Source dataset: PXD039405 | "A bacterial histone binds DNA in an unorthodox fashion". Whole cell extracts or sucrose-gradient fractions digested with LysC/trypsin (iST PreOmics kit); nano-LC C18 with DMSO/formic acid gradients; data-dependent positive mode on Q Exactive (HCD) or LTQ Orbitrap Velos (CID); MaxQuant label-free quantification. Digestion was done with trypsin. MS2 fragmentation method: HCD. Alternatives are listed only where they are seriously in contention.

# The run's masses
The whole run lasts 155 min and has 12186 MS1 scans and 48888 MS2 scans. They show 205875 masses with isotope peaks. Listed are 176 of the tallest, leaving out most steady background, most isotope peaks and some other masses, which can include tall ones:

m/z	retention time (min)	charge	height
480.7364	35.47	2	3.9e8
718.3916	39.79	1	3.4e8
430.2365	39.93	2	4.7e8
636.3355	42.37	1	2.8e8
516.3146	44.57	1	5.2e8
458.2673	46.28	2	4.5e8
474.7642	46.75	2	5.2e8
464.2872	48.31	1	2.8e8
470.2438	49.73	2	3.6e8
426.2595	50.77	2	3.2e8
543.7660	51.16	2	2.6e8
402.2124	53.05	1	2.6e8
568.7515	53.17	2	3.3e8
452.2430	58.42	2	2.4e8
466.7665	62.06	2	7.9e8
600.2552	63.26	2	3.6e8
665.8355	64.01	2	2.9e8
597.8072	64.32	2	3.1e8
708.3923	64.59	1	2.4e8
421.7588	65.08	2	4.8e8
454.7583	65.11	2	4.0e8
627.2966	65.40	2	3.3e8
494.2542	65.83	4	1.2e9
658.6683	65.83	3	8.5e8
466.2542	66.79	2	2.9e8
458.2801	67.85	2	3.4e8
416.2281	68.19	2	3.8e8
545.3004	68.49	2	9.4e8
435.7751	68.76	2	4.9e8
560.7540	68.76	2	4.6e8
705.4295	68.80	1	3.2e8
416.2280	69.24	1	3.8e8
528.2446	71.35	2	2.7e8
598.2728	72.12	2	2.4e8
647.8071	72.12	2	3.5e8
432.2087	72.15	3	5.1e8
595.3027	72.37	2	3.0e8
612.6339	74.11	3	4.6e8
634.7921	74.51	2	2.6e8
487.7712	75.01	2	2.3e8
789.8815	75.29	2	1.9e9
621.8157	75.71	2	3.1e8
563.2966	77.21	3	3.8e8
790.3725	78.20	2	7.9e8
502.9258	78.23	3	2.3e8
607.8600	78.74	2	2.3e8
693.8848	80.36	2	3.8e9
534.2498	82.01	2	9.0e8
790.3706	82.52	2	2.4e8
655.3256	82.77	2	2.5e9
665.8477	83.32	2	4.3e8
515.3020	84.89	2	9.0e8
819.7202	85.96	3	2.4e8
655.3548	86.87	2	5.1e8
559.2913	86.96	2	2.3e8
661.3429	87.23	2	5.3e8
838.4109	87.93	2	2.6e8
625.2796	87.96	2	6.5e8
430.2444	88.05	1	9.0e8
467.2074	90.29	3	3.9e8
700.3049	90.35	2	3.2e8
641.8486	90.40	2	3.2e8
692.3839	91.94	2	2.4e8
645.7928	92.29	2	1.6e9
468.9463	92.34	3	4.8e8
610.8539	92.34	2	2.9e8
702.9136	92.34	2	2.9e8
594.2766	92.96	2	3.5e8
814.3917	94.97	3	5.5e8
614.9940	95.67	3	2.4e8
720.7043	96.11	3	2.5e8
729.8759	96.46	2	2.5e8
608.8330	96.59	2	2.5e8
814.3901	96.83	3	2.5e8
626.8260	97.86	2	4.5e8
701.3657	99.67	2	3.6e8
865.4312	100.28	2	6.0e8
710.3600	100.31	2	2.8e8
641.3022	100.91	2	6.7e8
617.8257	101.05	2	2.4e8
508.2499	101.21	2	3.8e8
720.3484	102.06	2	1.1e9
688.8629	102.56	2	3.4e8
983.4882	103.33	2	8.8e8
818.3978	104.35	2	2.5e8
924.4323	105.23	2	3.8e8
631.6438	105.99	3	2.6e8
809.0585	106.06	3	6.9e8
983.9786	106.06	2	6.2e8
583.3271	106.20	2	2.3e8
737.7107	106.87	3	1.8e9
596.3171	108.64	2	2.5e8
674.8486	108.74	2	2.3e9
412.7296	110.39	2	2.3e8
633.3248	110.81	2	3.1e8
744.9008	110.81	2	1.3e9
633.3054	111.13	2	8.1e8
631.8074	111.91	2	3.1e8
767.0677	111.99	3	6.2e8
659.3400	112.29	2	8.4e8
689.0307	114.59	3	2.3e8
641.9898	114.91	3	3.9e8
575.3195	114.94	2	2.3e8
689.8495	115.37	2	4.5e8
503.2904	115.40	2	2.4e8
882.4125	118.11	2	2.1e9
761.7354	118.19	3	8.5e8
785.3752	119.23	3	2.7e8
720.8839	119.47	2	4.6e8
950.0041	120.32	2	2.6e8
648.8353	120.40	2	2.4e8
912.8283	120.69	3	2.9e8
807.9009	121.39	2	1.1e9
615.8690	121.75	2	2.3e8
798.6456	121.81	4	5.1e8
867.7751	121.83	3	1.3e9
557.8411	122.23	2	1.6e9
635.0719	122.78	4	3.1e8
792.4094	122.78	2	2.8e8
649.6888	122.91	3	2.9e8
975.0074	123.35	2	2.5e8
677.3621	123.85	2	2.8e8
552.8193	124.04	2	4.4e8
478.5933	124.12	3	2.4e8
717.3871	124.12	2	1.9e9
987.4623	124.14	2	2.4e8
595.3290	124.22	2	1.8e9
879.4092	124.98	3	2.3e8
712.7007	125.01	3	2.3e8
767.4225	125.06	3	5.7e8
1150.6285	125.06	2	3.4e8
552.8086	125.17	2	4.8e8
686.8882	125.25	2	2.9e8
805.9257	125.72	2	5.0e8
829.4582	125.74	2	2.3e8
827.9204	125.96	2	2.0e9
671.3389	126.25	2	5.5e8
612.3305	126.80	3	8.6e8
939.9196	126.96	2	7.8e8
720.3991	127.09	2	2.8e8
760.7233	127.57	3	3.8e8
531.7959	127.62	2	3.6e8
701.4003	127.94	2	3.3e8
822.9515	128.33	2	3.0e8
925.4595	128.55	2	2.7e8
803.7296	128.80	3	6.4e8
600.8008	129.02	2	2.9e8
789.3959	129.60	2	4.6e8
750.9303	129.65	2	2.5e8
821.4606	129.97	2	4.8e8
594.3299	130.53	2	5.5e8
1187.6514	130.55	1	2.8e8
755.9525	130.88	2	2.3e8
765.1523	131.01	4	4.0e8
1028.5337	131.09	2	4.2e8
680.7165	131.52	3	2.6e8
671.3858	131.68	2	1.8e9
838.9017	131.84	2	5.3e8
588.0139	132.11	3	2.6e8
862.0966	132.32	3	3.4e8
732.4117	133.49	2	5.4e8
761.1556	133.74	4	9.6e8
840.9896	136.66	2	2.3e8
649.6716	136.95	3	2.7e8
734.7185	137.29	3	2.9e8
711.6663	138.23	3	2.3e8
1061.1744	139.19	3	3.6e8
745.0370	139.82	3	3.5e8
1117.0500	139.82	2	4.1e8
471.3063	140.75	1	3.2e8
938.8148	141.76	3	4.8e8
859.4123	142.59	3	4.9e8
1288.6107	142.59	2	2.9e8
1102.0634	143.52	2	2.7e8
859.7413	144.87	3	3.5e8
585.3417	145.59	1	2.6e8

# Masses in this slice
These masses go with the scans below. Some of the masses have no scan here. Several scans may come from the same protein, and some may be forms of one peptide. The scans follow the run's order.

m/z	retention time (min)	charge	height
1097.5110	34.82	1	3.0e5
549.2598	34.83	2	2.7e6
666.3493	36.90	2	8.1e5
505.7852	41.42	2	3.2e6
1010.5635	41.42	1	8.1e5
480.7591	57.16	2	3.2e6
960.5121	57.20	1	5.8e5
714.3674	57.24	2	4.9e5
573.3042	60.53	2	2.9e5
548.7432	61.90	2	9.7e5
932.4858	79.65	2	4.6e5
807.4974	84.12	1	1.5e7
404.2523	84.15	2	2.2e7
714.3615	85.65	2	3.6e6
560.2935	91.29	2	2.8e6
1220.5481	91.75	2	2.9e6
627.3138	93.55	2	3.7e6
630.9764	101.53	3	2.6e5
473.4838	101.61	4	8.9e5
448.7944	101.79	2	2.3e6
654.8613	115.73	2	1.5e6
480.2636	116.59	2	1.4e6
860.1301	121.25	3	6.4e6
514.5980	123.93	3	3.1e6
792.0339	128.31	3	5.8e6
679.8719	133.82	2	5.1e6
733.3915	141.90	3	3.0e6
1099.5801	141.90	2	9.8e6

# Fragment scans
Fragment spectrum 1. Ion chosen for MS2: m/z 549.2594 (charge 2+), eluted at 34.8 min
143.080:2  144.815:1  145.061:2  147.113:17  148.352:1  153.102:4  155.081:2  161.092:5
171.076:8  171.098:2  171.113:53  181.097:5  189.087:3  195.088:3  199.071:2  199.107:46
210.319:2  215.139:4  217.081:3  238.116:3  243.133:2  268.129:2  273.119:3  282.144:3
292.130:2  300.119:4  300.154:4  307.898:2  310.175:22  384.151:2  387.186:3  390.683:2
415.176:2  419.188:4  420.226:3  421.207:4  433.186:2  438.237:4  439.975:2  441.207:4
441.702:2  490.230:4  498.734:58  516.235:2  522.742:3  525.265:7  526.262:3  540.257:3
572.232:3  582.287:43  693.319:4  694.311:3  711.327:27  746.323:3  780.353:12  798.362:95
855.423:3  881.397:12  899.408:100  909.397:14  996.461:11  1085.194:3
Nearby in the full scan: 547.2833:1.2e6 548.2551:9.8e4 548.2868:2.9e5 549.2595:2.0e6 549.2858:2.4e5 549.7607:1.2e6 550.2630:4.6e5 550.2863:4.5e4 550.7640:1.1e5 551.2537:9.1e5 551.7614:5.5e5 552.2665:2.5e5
Assignment: TPTSEGSQYK (almost certain, 99%)
Peak annotations:
  145.061 internal GS
  147.113 y1
  161.092 internal TS-28
  171.076 internal TS-18
  171.113 a2
  181.097 b2-18
  189.087 internal TS
  199.071 internal SE-18
  199.107 b2
  217.081 internal SE
  273.119 internal GSQ
  282.144 b3-18
  292.130 internal QY
  300.154 b3
  310.175 y2
  387.186 b4
  390.683 y7-18^2+
  420.226 y3-18
  421.207 y3-17
  438.237 y3
  441.207 y8-18^2+
  498.734 y9^2+
  525.265 y4
  540.257 p-18^2+
  582.287 y5
  693.319 y6-18
  711.327 y6
  780.353 y7-18
  798.362 y7
  881.397 y8-18
  899.408 y8
  996.461 y9

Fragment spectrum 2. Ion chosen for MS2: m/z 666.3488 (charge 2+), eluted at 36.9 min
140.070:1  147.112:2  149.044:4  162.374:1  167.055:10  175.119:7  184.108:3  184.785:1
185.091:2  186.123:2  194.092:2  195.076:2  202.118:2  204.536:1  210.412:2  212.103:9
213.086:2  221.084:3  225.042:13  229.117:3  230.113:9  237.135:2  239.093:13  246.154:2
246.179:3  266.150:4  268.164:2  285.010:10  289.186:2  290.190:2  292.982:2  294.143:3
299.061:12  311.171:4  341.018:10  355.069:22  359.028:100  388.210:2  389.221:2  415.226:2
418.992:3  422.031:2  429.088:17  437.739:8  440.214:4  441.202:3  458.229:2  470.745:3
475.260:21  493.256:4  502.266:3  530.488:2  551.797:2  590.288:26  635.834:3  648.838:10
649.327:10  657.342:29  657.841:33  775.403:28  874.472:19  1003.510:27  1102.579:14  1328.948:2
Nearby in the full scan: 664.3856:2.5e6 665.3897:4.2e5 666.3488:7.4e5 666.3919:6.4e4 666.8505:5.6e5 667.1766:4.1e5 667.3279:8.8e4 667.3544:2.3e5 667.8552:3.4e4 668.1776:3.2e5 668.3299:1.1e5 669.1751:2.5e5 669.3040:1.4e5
Assignment: QTVEVK(cam)DSAAAR (more likely than not, 75%)
Peak annotations:
  175.119 y1
  202.118 a2
  212.103 b2-18
  213.086 b2-17
  229.117 internal VE
  230.113 b2
  246.154 y2
  311.171 b3-18
  388.210 y7^2+
  437.739 y8^2+
  440.214 b4-18
  441.202 b4-17
  458.229 b4
  475.260 y5
  493.256 y9-18^2+
  502.266 y9^2+
  551.797 y10^2+
  590.288 y6
  657.342 p-18^2+
  657.841 p-17^2+
  775.403 y7
  874.472 y8
  1003.510 y9
  1102.579 y10

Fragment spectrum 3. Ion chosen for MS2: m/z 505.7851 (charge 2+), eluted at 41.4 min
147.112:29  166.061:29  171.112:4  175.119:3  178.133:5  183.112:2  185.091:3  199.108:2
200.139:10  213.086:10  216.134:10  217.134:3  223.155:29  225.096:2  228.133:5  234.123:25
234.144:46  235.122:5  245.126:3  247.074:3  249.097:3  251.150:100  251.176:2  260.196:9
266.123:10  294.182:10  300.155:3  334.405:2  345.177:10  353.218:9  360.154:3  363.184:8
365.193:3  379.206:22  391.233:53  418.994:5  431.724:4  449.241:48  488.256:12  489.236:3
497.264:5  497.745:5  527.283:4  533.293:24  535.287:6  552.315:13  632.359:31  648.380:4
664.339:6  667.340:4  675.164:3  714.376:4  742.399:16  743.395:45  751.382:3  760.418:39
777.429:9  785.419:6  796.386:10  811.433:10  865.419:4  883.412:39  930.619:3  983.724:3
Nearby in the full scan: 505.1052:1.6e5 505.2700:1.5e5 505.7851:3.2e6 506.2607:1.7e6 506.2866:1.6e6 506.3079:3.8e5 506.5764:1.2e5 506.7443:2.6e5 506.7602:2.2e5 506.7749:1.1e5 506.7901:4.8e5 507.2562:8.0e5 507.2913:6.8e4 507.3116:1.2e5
Assignment: LHQVGLESK (almost certain, 99%)
Peak annotations:
  147.112 y1
  171.112 internal GL
  200.139 internal QV-28
  216.134 y2-18
  223.155 a2
  228.133 internal QV
  234.144 y2
  251.150 b2
  266.123 internal HQ
  300.155 internal GLE
  345.177 y3-18
  363.184 y3
  365.193 internal HQV
  379.206 b3
  449.241 y8^2+
  497.264 p-17^2+
  533.293 y5
  632.359 y6
  648.380 b6
  742.399 y7-18
  743.395 y7-17
  760.418 y7
  777.429 b7
Another precursor seems to contribute: KSEDYLTR [z=2] - y1 175.119, y4 552.315, y5 667.340, y6 796.386, y7 883.412

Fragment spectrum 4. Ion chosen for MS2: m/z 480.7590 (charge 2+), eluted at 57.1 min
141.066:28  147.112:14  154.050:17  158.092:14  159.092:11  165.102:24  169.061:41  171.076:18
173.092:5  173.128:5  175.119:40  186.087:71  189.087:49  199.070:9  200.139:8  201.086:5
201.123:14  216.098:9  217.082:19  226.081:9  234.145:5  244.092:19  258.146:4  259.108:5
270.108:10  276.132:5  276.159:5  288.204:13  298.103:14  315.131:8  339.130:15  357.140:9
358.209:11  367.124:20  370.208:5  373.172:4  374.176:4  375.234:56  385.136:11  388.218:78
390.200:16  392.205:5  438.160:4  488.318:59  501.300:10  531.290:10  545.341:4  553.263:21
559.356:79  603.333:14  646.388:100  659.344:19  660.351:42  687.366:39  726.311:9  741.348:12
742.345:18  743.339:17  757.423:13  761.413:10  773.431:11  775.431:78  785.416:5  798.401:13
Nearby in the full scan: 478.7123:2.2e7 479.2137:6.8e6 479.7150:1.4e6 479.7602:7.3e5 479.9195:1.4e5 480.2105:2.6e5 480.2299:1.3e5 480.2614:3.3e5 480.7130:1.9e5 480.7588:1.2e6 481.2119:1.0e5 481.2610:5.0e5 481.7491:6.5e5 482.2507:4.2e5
Assignment: ANESAISLR (almost certain, 99%)
Peak annotations:
  158.092 a2
  169.061 b2-17
  173.128 internal IS-28
  175.119 y1
  186.087 b2
  189.087 internal ES-28
  199.070 internal ES-18
  201.123 internal IS
  216.098 internal NE-28
  217.082 internal ES
  226.081 internal NE-18
  244.092 internal NE
  288.204 y2
  298.103 b3-17
  315.131 b3
  358.209 y3-17
  375.234 y3
  385.136 b4-17
  388.218 y7^2+
  488.318 y4
  559.356 y5
  646.388 y6
  757.423 y7-18
  775.431 y7

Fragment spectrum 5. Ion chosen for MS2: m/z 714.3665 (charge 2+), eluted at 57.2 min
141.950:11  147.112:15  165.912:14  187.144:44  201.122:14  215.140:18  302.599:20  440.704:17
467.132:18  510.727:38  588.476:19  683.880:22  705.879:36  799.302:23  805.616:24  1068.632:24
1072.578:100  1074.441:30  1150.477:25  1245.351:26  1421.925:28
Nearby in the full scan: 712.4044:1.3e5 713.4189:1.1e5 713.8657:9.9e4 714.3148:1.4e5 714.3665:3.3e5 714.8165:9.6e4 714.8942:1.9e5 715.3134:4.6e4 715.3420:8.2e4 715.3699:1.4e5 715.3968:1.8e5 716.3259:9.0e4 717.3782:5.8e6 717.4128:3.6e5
Assignment: unassigned

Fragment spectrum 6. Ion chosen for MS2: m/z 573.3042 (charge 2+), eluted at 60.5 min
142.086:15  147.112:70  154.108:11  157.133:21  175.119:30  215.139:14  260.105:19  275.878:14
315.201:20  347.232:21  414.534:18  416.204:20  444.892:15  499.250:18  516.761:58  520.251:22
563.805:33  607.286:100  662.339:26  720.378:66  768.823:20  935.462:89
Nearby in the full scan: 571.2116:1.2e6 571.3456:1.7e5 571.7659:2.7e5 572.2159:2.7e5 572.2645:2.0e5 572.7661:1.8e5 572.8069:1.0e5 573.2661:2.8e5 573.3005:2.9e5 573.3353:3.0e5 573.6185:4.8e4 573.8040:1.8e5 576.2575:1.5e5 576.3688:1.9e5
Assignment: LPSQISGGMQK (almost certain, 99%)
Peak annotations:
  147.112 y1
  260.105 internal MQ
  416.204 y8-17^2+
  516.761 y10^2+
  520.251 y5
  607.286 y6
  720.378 y7
  935.462 y9

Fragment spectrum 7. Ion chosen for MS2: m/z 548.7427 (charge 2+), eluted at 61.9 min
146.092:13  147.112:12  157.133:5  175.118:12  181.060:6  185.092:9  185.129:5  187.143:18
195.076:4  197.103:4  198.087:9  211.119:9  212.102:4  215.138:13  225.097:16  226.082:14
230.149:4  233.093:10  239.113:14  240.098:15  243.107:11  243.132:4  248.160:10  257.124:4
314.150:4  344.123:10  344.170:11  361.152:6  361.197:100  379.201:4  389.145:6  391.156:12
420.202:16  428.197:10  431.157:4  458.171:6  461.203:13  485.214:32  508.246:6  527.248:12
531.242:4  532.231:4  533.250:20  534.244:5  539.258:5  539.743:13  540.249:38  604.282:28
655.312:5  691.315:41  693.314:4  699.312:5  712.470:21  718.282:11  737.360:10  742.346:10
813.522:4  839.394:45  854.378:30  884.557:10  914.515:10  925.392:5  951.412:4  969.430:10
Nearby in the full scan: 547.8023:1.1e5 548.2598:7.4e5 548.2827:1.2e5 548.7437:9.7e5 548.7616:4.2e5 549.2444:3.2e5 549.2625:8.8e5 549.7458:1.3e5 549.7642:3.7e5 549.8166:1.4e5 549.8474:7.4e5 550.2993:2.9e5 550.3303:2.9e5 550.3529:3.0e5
Assignment: QNYSAGDWR (almost certain, 99%)
Peak annotations:
  175.118 y1
  225.097 b2-18
  226.082 b2-17
  243.107 b2
  344.170 y2-17
  361.197 y2
  389.145 b3-17
  533.250 y4
  604.282 y5
  691.315 y6
  718.282 b7-18
  854.378 y7
Another precursor seems to contribute: QQPSFEMTK [z=2] - y1 147.112, y2 248.160, b2 257.124, y3 379.201, y4 508.246, y5 655.312, y6 742.346, y7 839.394

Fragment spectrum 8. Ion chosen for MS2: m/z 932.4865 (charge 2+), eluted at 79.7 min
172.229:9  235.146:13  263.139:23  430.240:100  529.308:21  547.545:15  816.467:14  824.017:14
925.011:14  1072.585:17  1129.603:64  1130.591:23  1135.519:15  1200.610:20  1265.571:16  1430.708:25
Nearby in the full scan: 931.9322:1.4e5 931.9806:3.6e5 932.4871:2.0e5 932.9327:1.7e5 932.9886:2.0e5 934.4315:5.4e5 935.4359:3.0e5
Assignment: VYVAETAGQGASTVVPSRA at M+1 (highly likely, 90%)
Peak annotations:
  235.146 a2
  263.139 b2
  430.240 y4
  529.308 y5
  816.467 y8
  1072.585 y11
  1129.603 y12
  1200.610 y13
  1430.708 y15

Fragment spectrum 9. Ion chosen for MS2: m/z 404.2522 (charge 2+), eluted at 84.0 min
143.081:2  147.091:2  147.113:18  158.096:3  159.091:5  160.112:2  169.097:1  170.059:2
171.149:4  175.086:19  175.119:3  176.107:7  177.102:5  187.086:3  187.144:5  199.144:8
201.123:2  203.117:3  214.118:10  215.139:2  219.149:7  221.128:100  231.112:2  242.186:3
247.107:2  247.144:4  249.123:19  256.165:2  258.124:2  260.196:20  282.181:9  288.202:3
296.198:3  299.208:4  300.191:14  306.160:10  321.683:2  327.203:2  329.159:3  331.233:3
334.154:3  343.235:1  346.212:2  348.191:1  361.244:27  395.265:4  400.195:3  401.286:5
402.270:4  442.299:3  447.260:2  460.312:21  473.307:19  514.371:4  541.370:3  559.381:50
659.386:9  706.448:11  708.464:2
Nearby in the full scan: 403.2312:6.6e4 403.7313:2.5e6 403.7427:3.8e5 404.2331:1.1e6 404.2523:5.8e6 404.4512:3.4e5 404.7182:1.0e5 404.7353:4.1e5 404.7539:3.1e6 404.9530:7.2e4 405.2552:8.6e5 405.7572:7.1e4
Assignment: TFVVTLK (almost certain, 99%)
Peak annotations:
  147.113 y1
  171.149 internal VV-28
  187.144 internal TL-28
  199.144 internal VV
  201.123 internal VT
  215.139 internal TL
  219.149 internal FV-28
  221.128 a2
  231.112 b2-18
  242.186 y2-18
  247.144 internal FV
  249.123 b2
  260.196 y2
  282.181 internal VVT-18
  300.191 internal VVT
  343.235 y3-18
  346.212 internal FVV
  348.191 b3
  361.244 y3
  442.299 y4-18
  447.260 b4
  460.312 y4
  541.370 y5-18
  559.381 y5
  706.448 y6
Another precursor seems to contribute: FWAAAIK [z=2] - y3 331.233, b2 334.154, y4 402.270, y5 473.307, y6 659.386

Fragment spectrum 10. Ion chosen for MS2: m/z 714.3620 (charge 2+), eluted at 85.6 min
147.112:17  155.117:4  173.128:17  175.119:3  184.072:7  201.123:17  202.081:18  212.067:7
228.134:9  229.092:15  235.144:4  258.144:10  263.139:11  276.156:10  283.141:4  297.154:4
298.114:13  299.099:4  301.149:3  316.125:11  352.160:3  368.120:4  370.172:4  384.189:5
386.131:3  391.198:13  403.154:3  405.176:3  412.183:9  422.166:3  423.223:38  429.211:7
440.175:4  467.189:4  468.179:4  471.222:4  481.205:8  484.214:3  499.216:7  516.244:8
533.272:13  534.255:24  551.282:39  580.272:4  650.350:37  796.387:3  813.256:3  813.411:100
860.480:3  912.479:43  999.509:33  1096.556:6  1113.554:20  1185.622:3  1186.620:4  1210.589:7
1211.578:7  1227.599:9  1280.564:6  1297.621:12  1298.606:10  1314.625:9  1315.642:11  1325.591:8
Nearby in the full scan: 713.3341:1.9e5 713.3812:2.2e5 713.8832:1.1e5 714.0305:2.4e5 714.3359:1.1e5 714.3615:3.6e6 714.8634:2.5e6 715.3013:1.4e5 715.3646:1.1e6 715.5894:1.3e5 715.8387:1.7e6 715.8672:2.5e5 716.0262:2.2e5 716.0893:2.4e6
Assignment: LSNNSVYVQFEK (almost certain, 99%)
Peak annotations:
  147.112 y1
  173.128 a2
  184.072 internal SN-18
  201.123 b2
  202.081 internal SN
  228.134 internal VQ
  229.092 internal NN
  235.144 internal VY-28
  258.144 y2-18
  263.139 internal VY
  276.156 y2
  283.141 internal NSV-18
  297.154 b3-18
  298.114 internal SNN-18
  301.149 internal NSV
  316.125 internal SNN
  391.198 internal YVQ
  403.154 internal SNNS
  405.176 internal QFE
  412.183 b4-17
  423.223 y3
  429.211 b4
  499.216 b5-17
  516.244 b5
  533.272 y4-18
  534.255 y4-17
  551.282 y4
  650.350 y5
  796.387 y6-17
  813.411 y6
  912.479 y7
  999.509 y8
  1113.554 y9
  1227.599 y10
  1297.621 y11-17
  1314.625 y11

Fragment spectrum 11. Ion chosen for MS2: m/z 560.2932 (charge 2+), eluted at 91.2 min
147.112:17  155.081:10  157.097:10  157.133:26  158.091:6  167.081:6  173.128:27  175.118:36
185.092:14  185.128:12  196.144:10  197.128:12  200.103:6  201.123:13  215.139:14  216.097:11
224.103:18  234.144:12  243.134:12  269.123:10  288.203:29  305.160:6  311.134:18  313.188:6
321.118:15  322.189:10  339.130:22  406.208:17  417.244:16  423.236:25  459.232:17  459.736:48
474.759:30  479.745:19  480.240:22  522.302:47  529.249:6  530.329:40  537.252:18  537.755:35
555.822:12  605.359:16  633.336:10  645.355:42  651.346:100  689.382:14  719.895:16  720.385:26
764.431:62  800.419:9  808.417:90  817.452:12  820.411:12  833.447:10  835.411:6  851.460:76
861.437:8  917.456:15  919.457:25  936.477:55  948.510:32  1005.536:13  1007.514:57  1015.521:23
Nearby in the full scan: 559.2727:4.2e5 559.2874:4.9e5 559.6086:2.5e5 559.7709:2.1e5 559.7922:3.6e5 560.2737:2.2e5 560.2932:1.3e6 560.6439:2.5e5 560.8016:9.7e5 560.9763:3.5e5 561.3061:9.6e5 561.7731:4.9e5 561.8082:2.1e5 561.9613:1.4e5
Assignment: NGPSLEVTFR (almost certain, 99%)
Peak annotations:
  158.091 y1-17
  175.118 y1
  269.123 b3
  305.160 y2-17
  322.189 y2
  339.130 b4-17
  406.208 y3-17
  423.236 y3
  474.759 y8^2+
  522.302 y4
  633.336 y5-18
  651.346 y5
  764.431 y6
  833.447 y7-18
  851.460 y7
  948.510 y8
  1005.536 y9

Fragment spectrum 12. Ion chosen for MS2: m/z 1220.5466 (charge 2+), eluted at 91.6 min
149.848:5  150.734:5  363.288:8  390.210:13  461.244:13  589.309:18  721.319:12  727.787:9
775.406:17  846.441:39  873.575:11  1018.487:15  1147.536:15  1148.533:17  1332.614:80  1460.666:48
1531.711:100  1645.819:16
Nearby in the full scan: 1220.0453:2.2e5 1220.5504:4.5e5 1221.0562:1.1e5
Assignment: no reliable match

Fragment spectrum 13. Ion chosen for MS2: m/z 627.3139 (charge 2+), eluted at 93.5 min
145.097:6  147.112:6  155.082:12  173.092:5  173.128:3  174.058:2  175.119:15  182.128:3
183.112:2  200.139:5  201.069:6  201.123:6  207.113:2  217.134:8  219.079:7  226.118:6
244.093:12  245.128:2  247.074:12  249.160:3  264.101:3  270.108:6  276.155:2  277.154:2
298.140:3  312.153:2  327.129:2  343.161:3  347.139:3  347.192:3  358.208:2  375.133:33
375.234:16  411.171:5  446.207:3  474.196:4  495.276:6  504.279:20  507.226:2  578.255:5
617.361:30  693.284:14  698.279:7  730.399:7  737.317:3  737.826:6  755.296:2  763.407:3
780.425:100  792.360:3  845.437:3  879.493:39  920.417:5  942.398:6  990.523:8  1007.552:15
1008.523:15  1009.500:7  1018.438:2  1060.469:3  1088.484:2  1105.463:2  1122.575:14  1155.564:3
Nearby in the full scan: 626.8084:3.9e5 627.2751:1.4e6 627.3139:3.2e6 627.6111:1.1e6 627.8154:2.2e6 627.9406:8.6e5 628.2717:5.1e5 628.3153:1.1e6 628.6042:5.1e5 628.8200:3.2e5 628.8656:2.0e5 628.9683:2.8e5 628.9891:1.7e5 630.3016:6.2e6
Assignment: MDQVYIESIR (almost certain, 98%)
Peak annotations:
  173.128 internal SI-28
  175.119 y1
  183.112 internal SI-18
  201.123 internal SI
  219.079 a2
  244.093 internal DQ
  247.074 b2
  249.160 internal YI-28
  277.154 internal YI
  343.161 internal DQV
  347.139 a3
  358.208 y3-17
  375.133 b3
  375.234 y3
  446.207 a4
  474.196 b4
  495.276 y8-18^2+
  504.279 y4
  617.361 y5
  780.425 y6
  879.493 y7
  990.523 y8-17
  1007.552 y8
  1122.575 y9

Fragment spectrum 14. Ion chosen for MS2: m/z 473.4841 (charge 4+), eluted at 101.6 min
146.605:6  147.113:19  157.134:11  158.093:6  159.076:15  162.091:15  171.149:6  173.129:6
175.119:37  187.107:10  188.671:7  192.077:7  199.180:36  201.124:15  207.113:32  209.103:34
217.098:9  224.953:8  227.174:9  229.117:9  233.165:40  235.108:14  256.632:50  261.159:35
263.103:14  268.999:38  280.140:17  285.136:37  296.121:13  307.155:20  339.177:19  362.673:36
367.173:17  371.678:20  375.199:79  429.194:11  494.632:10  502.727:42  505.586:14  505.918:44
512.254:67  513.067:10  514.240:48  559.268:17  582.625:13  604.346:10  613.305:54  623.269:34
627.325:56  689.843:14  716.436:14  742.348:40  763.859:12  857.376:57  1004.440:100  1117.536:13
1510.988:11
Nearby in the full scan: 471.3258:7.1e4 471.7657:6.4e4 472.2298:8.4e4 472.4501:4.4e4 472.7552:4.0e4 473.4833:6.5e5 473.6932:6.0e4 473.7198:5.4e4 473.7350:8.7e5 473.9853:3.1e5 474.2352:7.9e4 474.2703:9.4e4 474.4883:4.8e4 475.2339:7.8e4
Assignment: FSAAHFLIFDETHAER (almost certain, 99%)
Peak annotations:
  158.093 y1-17
  159.076 internal SA
  175.119 y1
  199.180 internal LI-28
  207.113 a2
  209.103 internal AH
  217.098 b2-18
  227.174 internal LI
  233.165 internal FL-28
  235.108 b2
  256.632 y4^2+
  261.159 internal FL
  263.103 internal FD
  280.140 internal AAH
  285.136 internal HF
  307.155 y5^2+
  362.673 y6-18^2+
  367.173 internal SAAH
  371.678 y6^2+
  375.199 y3
  429.194 y7^2+
  502.727 y8^2+
  505.586 y12^3+
  512.254 y4
  514.240 b5
  559.268 y9^2+
  613.305 y5
  742.348 y6
  857.376 y7
  1004.440 y8
  1117.536 y9

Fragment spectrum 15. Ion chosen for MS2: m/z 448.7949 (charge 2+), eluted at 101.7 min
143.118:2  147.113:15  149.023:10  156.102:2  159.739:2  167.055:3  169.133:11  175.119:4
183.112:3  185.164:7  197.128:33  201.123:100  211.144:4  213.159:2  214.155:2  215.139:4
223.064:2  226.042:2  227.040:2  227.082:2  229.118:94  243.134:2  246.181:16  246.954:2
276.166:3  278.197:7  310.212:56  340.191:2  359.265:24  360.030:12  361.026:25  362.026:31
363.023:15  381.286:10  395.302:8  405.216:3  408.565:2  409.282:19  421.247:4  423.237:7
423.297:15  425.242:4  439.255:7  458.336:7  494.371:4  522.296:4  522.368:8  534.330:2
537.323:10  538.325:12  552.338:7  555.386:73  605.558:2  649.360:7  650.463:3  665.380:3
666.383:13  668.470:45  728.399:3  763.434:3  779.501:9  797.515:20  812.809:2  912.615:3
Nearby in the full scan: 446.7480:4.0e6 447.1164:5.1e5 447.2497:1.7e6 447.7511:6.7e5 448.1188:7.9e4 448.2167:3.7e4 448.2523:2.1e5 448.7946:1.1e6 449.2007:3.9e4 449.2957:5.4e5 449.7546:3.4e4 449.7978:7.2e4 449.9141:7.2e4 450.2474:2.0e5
Assignment: VELPVLVK (almost certain, 99%)
Peak annotations:
  147.113 y1
  169.133 internal PV-28
  185.164 internal VL-28
  197.128 internal PV
  201.123 a2
  211.144 internal LP
  213.159 internal VL
  215.139 internal EL-28
  229.118 b2
  243.134 internal EL
  246.181 y2
  278.197 y5^2+
  310.212 internal LPV
  359.265 y3
  409.282 internal PVLV
  421.247 b4-18
  423.297 internal LPVL
  439.255 b4
  458.336 y4
  538.325 b5
  555.386 y5
  668.470 y6
  779.501 y7-18
  797.515 y7

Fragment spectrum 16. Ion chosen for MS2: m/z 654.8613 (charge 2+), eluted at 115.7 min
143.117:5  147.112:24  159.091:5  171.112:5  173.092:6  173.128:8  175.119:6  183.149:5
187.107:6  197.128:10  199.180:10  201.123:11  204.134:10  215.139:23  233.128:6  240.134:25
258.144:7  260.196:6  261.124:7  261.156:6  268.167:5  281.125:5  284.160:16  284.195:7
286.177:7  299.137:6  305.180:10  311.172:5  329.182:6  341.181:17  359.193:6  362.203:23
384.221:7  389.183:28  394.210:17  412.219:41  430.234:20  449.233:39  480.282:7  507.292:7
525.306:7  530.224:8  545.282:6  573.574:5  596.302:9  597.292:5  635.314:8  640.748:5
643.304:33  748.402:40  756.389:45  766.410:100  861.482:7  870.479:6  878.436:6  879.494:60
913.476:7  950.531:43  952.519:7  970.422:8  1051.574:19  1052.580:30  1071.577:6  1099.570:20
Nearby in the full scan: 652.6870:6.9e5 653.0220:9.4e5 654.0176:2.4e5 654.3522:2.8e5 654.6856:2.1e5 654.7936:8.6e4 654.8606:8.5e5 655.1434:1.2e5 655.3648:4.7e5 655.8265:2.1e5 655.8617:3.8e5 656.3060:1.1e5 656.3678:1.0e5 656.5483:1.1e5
Assignment: GSLTAIIGFSGTGK (almost certain, 99%)
Peak annotations:
  143.117 internal IG-28
  147.112 y1
  171.112 internal IG
  173.092 internal TA
  173.128 internal SL-28
  187.107 y2-17
  197.128 internal LT-18
  201.123 internal SL
  204.134 y2
  215.139 internal LT
  240.134 b3-18
  258.144 b3
  268.167 internal LTA-18
  284.195 internal IIG
  286.177 internal LTA
  305.180 y3
  341.181 b4-18
  359.193 b4
  362.203 y4
  412.219 b5-18
  430.234 b5
  449.233 y5
  525.306 b6-18
  596.302 y6
  635.314 y7-18
  748.402 y8-18
  766.410 y8
  861.482 y9-18
  879.494 y9
  950.531 y10
  1051.574 y11

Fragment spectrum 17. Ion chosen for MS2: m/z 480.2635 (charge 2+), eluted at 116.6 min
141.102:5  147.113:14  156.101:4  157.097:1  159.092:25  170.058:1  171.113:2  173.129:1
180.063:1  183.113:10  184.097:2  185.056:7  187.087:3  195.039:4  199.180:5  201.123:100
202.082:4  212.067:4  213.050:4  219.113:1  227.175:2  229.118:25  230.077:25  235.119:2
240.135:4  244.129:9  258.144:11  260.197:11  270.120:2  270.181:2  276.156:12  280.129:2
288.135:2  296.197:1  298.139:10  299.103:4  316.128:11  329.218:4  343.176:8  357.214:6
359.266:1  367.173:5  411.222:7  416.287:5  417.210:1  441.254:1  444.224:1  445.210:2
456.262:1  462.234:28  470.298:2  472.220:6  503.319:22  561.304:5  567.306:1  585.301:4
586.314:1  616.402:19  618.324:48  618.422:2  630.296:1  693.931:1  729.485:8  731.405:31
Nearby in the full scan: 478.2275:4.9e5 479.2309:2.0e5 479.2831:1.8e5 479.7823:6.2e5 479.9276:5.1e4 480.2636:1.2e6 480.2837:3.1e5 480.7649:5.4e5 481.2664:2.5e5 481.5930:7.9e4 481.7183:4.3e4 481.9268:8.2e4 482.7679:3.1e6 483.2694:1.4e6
Assignment: DLIGVWEK (almost certain, 99%)
Peak annotations:
  147.113 y1
  157.097 internal GV
  159.092 immonium W
  171.113 internal IG
  199.180 internal LI-28
  201.123 a2
  227.175 internal LI
  229.118 b2
  258.144 y2-18
  270.181 internal IGV
  276.156 y2
  288.135 internal WE-28
  316.128 internal WE
  343.176 internal GVW
  444.224 y3-18
  445.210 y3-17
  456.262 internal IGVW
  462.234 y3
  472.220 internal GVWE
  561.304 y4
  618.324 y5
  731.405 y6
Another precursor seems to contribute: DNLLSGVLK [z=2] - b2 230.077, y2 260.197, y3 359.266, y4 416.287, y5 503.319, y6 616.402, y7 729.485

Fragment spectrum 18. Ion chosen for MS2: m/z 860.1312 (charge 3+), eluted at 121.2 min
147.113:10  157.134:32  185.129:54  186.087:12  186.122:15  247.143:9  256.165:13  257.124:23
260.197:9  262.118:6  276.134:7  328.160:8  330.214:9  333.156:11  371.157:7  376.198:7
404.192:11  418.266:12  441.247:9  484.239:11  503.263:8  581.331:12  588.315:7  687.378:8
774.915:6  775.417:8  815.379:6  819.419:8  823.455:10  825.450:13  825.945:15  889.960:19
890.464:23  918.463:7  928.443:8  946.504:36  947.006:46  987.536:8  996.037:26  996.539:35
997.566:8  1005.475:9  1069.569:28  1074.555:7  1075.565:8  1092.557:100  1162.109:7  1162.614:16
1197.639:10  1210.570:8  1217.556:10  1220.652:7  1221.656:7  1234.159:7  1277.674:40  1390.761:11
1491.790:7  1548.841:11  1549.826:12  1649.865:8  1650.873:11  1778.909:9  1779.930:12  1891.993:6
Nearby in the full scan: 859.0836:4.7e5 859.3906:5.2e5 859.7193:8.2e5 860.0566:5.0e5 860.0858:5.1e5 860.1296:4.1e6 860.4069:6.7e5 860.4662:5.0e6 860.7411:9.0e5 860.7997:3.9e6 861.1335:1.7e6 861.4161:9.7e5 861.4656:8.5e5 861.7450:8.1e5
Assignment: LAAGQFVIETGTIGKPGDELYGTIK (almost certain, 99%)
Peak annotations:
  147.113 y1
  157.134 a2
  185.129 b2
  186.087 internal GQ
  186.122 internal GK
  247.143 internal FV
  256.165 b3
  257.124 internal AGQ
  260.197 y2
  276.134 internal QF
  328.160 internal AAGQ
  333.156 internal GQF
  404.192 internal AGQF
  418.266 y4
  441.247 b5
  581.331 y5
  588.315 b6
  687.378 b7
  774.915 y15^2+
  775.417 y15^2+ 13C
  823.455 y7
  825.450 y16^2+
  825.945 y16^2+ 13C
  889.960 y17^2+
  890.464 y17^2+ 13C
  946.504 y18^2+
  947.006 y18^2+ 13C
  987.536 y19-17^2+
  996.037 y19^2+
  996.539 y19^2+ 13C
  1069.569 y20^2+
  1074.555 y10-18
  1075.565 y10-18 13C
  1092.557 y10
  1162.109 y22^2+
  1162.614 y22^2+ 13C
  1197.639 y23^2+
  1220.652 y11
  1221.656 y11 13C
  1277.674 y12
  1390.761 y13
  1491.790 y14
  1548.841 y15
  1649.865 y16
  1650.873 y16 13C
  1778.909 y17
  1891.993 y18

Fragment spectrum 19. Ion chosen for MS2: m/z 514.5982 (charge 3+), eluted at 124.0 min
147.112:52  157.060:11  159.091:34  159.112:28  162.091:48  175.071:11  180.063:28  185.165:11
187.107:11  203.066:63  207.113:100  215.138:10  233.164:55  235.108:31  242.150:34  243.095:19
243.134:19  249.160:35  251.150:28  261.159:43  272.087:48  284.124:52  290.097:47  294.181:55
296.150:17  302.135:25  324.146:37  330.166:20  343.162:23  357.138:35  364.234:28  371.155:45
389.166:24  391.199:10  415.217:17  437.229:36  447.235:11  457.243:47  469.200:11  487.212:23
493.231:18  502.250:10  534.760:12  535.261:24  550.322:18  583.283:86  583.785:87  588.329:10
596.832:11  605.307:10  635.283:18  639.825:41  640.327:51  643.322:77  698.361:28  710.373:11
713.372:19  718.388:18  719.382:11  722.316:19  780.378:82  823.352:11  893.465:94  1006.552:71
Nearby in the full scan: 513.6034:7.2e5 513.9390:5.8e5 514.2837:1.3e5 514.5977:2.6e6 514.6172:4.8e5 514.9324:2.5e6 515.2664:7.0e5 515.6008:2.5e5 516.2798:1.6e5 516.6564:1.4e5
Assignment: FSDSVILHWYFK (almost certain, 99%)
Peak annotations:
  147.112 y1
  159.091 immonium W
  207.113 a2
  235.108 b2
  272.087 internal SDS-18
  284.124 internal DSV-18
  290.097 internal SDS
  294.181 y2
  302.135 internal DSV
  364.234 internal ILH
  389.166 internal SDSV
  415.217 internal DSVI
  437.229 internal LHW
  447.235 y6^2+
  457.243 y3
  596.832 y9^2+
  643.322 y4
  780.378 y5
  893.465 y6
  1006.552 y7

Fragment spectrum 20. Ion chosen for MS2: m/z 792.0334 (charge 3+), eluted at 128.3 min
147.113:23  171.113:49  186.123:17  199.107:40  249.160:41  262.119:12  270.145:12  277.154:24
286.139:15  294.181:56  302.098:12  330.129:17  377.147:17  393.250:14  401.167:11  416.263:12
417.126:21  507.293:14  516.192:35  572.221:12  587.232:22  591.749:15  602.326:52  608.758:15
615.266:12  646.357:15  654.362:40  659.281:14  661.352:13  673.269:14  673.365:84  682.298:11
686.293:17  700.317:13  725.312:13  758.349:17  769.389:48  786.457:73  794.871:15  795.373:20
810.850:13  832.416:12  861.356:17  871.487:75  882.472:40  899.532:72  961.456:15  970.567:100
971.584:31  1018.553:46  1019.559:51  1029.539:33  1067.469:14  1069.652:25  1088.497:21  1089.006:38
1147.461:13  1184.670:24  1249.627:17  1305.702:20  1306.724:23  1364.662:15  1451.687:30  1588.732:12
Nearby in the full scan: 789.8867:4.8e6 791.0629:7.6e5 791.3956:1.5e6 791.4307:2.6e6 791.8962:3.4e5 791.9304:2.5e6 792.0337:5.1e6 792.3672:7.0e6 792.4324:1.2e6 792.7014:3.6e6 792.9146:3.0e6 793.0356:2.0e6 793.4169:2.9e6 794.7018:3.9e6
Assignment: TPSEEELHSDGYFIDFNVFK (about even, 50%); TPSEEELHSDGYFLDFNVFK (about even, 50%)
I/L variants: identical fragment masses.
Peak annotations (best match):
  147.113 y1
  171.113 a2
  199.107 b2
  277.154 y2-17
  286.139 b3
  294.181 y2
  377.147 internal DFN
  393.250 y3
  507.293 y4
  572.221 internal PSEEE
  591.749 b11^2+
  654.362 y5
  673.269 b6
  758.349 y19^3+
  769.389 y6
  794.871 y13^2+
  795.373 y13^2+ 13C
  882.472 y7
  1029.539 y8
  1088.497 y18^2+
  1089.006 y18^2+ 13C
  1249.627 y10
  1364.662 y11
  1451.687 y12
  1588.732 y13

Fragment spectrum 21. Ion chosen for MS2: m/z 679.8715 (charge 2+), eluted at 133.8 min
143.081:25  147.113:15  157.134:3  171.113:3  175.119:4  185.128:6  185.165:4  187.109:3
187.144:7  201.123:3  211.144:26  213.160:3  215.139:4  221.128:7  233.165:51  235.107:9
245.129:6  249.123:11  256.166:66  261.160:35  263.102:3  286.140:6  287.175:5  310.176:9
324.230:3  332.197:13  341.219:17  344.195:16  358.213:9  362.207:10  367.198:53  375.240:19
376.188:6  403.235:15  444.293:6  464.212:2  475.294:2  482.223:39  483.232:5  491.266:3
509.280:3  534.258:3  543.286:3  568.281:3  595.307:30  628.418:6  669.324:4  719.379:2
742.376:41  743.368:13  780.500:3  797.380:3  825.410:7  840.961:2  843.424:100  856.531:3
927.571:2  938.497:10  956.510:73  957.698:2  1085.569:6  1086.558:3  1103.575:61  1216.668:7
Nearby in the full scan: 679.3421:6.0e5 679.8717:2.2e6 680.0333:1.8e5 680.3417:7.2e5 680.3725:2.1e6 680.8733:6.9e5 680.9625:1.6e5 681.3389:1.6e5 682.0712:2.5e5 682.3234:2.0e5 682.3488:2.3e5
Assignment: AALFLTFIDGYK (almost certain, 99%)
Peak annotations:
  143.081 b2
  147.113 y1
  157.134 internal AL-28
  185.128 internal AL
  187.144 internal LT-28
  215.139 internal LT
  221.128 internal TF-28
  233.165 internal LF-28
  249.123 internal TF
  256.166 b3
  261.160 internal LF
  286.140 internal IDG
  310.176 y2
  332.197 internal ALF
  344.195 internal FLT-18
  362.207 internal FLT
  367.198 y3
  375.240 a4
  376.188 internal FID
  403.235 b4
  464.212 y4-18
  475.294 internal LFLT
  482.223 y4
  543.286 y9-18^2+
  595.307 y5
  742.376 y6
  825.410 y7-18
  843.424 y7
  938.497 y8-18
  956.510 y8
  1085.569 y9-18
  1086.558 y9-17
  1103.575 y9
  1216.668 y10

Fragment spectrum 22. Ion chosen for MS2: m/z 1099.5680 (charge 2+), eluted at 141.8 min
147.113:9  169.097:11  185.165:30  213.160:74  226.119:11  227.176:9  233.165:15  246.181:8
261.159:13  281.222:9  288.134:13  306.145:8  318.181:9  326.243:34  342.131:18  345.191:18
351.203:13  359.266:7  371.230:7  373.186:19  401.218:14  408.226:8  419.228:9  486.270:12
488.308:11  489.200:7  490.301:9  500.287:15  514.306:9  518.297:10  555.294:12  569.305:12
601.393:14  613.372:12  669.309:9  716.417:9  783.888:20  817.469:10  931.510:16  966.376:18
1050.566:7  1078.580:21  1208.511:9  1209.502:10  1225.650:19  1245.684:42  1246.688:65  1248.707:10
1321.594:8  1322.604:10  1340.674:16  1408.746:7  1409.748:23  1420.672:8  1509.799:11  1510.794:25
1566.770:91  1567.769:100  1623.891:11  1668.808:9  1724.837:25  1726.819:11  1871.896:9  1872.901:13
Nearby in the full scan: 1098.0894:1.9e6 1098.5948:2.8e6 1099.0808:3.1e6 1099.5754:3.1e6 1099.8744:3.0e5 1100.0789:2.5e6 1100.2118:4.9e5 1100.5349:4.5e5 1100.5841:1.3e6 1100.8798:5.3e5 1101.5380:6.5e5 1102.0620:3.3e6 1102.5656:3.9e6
Assignment: VLLFGTPEDFFNTDIELVK at M+1 (highly likely, 90%)
Peak annotations:
  147.113 y1
  185.165 a2
  213.160 b2
  246.181 y2
  288.134 internal FGT-18
  306.145 internal FGT
  318.181 internal LFG
  326.243 b3
  342.131 internal PED
  359.266 y3
  419.228 internal LFGT
  488.308 y4
  489.200 internal PEDF
  601.393 y5
  613.372 b6-18
  716.417 y6
  783.888 y13^2+
  817.469 y7
  931.510 y8
  1078.580 y9
  1225.650 y10
  1340.674 y11
  1566.770 y13
  1567.769 y13 13C
  1724.837 y15
  1871.896 y16
  1872.901 y16 13C

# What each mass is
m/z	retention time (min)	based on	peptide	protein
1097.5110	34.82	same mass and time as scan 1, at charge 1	TPTSEGSQYK	Type II secretion system protein GspN (Q6MMP3)
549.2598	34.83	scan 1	TPTSEGSQYK	Type II secretion system protein GspN (Q6MMP3)
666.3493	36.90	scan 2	QTVEVK(cam)DSAAAR (uncertain)	rpmD, if the peptide is right
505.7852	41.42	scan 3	LHQVGLESK	ABC-type organic solvent transport system ATP-binding protein (Q6MIN2)
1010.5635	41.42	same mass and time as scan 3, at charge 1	LHQVGLESK	ABC-type organic solvent transport system ATP-binding protein (Q6MIN2)
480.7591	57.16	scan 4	ANESAISLR	ABC-type organic solvent transport system ATP-binding protein (Q6MIN2)
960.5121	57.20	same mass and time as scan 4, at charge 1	ANESAISLR	ABC-type organic solvent transport system ATP-binding protein (Q6MIN2)
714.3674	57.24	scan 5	no label	-
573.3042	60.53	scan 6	LPSQISGGMQK	ABC-type organic solvent transport system ATP-binding protein (Q6MIN2)
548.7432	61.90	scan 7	QNYSAGDWR	DUF2914 domain-containing protein (Q6MQ27)
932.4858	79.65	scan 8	VYVAETAGQGASTVVPSRA at M+1	6-carboxy-5,6,7,8-tetrahydropterin synthase (Q6MLZ0)
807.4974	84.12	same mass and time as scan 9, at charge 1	TFVVTLK	rpmD
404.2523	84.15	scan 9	TFVVTLK	rpmD
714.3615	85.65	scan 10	LSNNSVYVQFEK	Type II secretion system protein GspN (Q6MMP3)
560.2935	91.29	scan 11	NGPSLEVTFR	6-carboxy-5,6,7,8-tetrahydropterin synthase (Q6MLZ0)
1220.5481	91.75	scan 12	no label	-
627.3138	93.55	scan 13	MDQVYIESIR	Type II secretion system protein GspN (Q6MMP3)
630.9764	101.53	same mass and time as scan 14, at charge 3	FSAAHFLIFDETHAER	6-carboxy-5,6,7,8-tetrahydropterin synthase (Q6MLZ0)
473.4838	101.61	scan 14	FSAAHFLIFDETHAER	6-carboxy-5,6,7,8-tetrahydropterin synthase (Q6MLZ0)
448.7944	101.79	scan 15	VELPVLVK	histidine kinase (Q6MI13)
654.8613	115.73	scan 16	GSLTAIIGFSGTGK	ABC-type organic solvent transport system ATP-binding protein (Q6MIN2)
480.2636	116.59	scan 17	DLIGVWEK	histidine kinase (Q6MI13)
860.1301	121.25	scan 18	LAAGQFVIETGTIGKPGDELYGTIK	Type II secretion system protein GspN (Q6MMP3)
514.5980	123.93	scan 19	FSDSVILHWYFK	DUF2914 domain-containing protein (Q6MQ27)
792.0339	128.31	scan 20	TPSEEELHSDGYFIDFNVFK (I or L uncertain)	6-carboxy-5,6,7,8-tetrahydropterin synthase (Q6MLZ0)
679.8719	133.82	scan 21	AALFLTFIDGYK	Type II secretion system protein GspN (Q6MMP3)
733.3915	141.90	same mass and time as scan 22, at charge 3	VLLFGTPEDFFNTDIELVK at M+1	ABC-type organic solvent transport system ATP-binding protein (Q6MIN2)
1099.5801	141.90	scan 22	VLLFGTPEDFFNTDIELVK at M+1	ABC-type organic solvent transport system ATP-binding protein (Q6MIN2)

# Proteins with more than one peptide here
- Scans 1, 10, 13, 18 and 21: 5 peptides of Type II secretion system protein GspN (Bd1583, Q6MMP3). These scans cover residues 49-60, 73-82, 221-245 and 282-303 of its 321 residues.
- Scans 3, 4, 6, 16 and 22: 5 peptides of ABC-type organic solvent transport system ATP-binding protein (Bd3121, Q6MIN2). These scans cover residues 2-10, 34-47, 130-138, 143-153 and 226-244 of its 254 residues.
- Scans 7 and 19: 2 peptides of DUF2914 domain-containing protein (Bd0660, Q6MQ27). These scans cover residues 279-290 and 321-329 of its 364 residues.
- Scans 8, 11, 14 and 20: 4 peptides of 6-carboxy-5,6,7,8-tetrahydropterin synthase (Bd1864, Q6MLZ0). These scans cover residues 10-25, 39-58, 86-95 and 141-159 of its 159 residues.
- Scans 15 and 17: 2 peptides of histidine kinase (Bd3367, Q6MI13). These scans cover residues 263-278 of its 406 residues.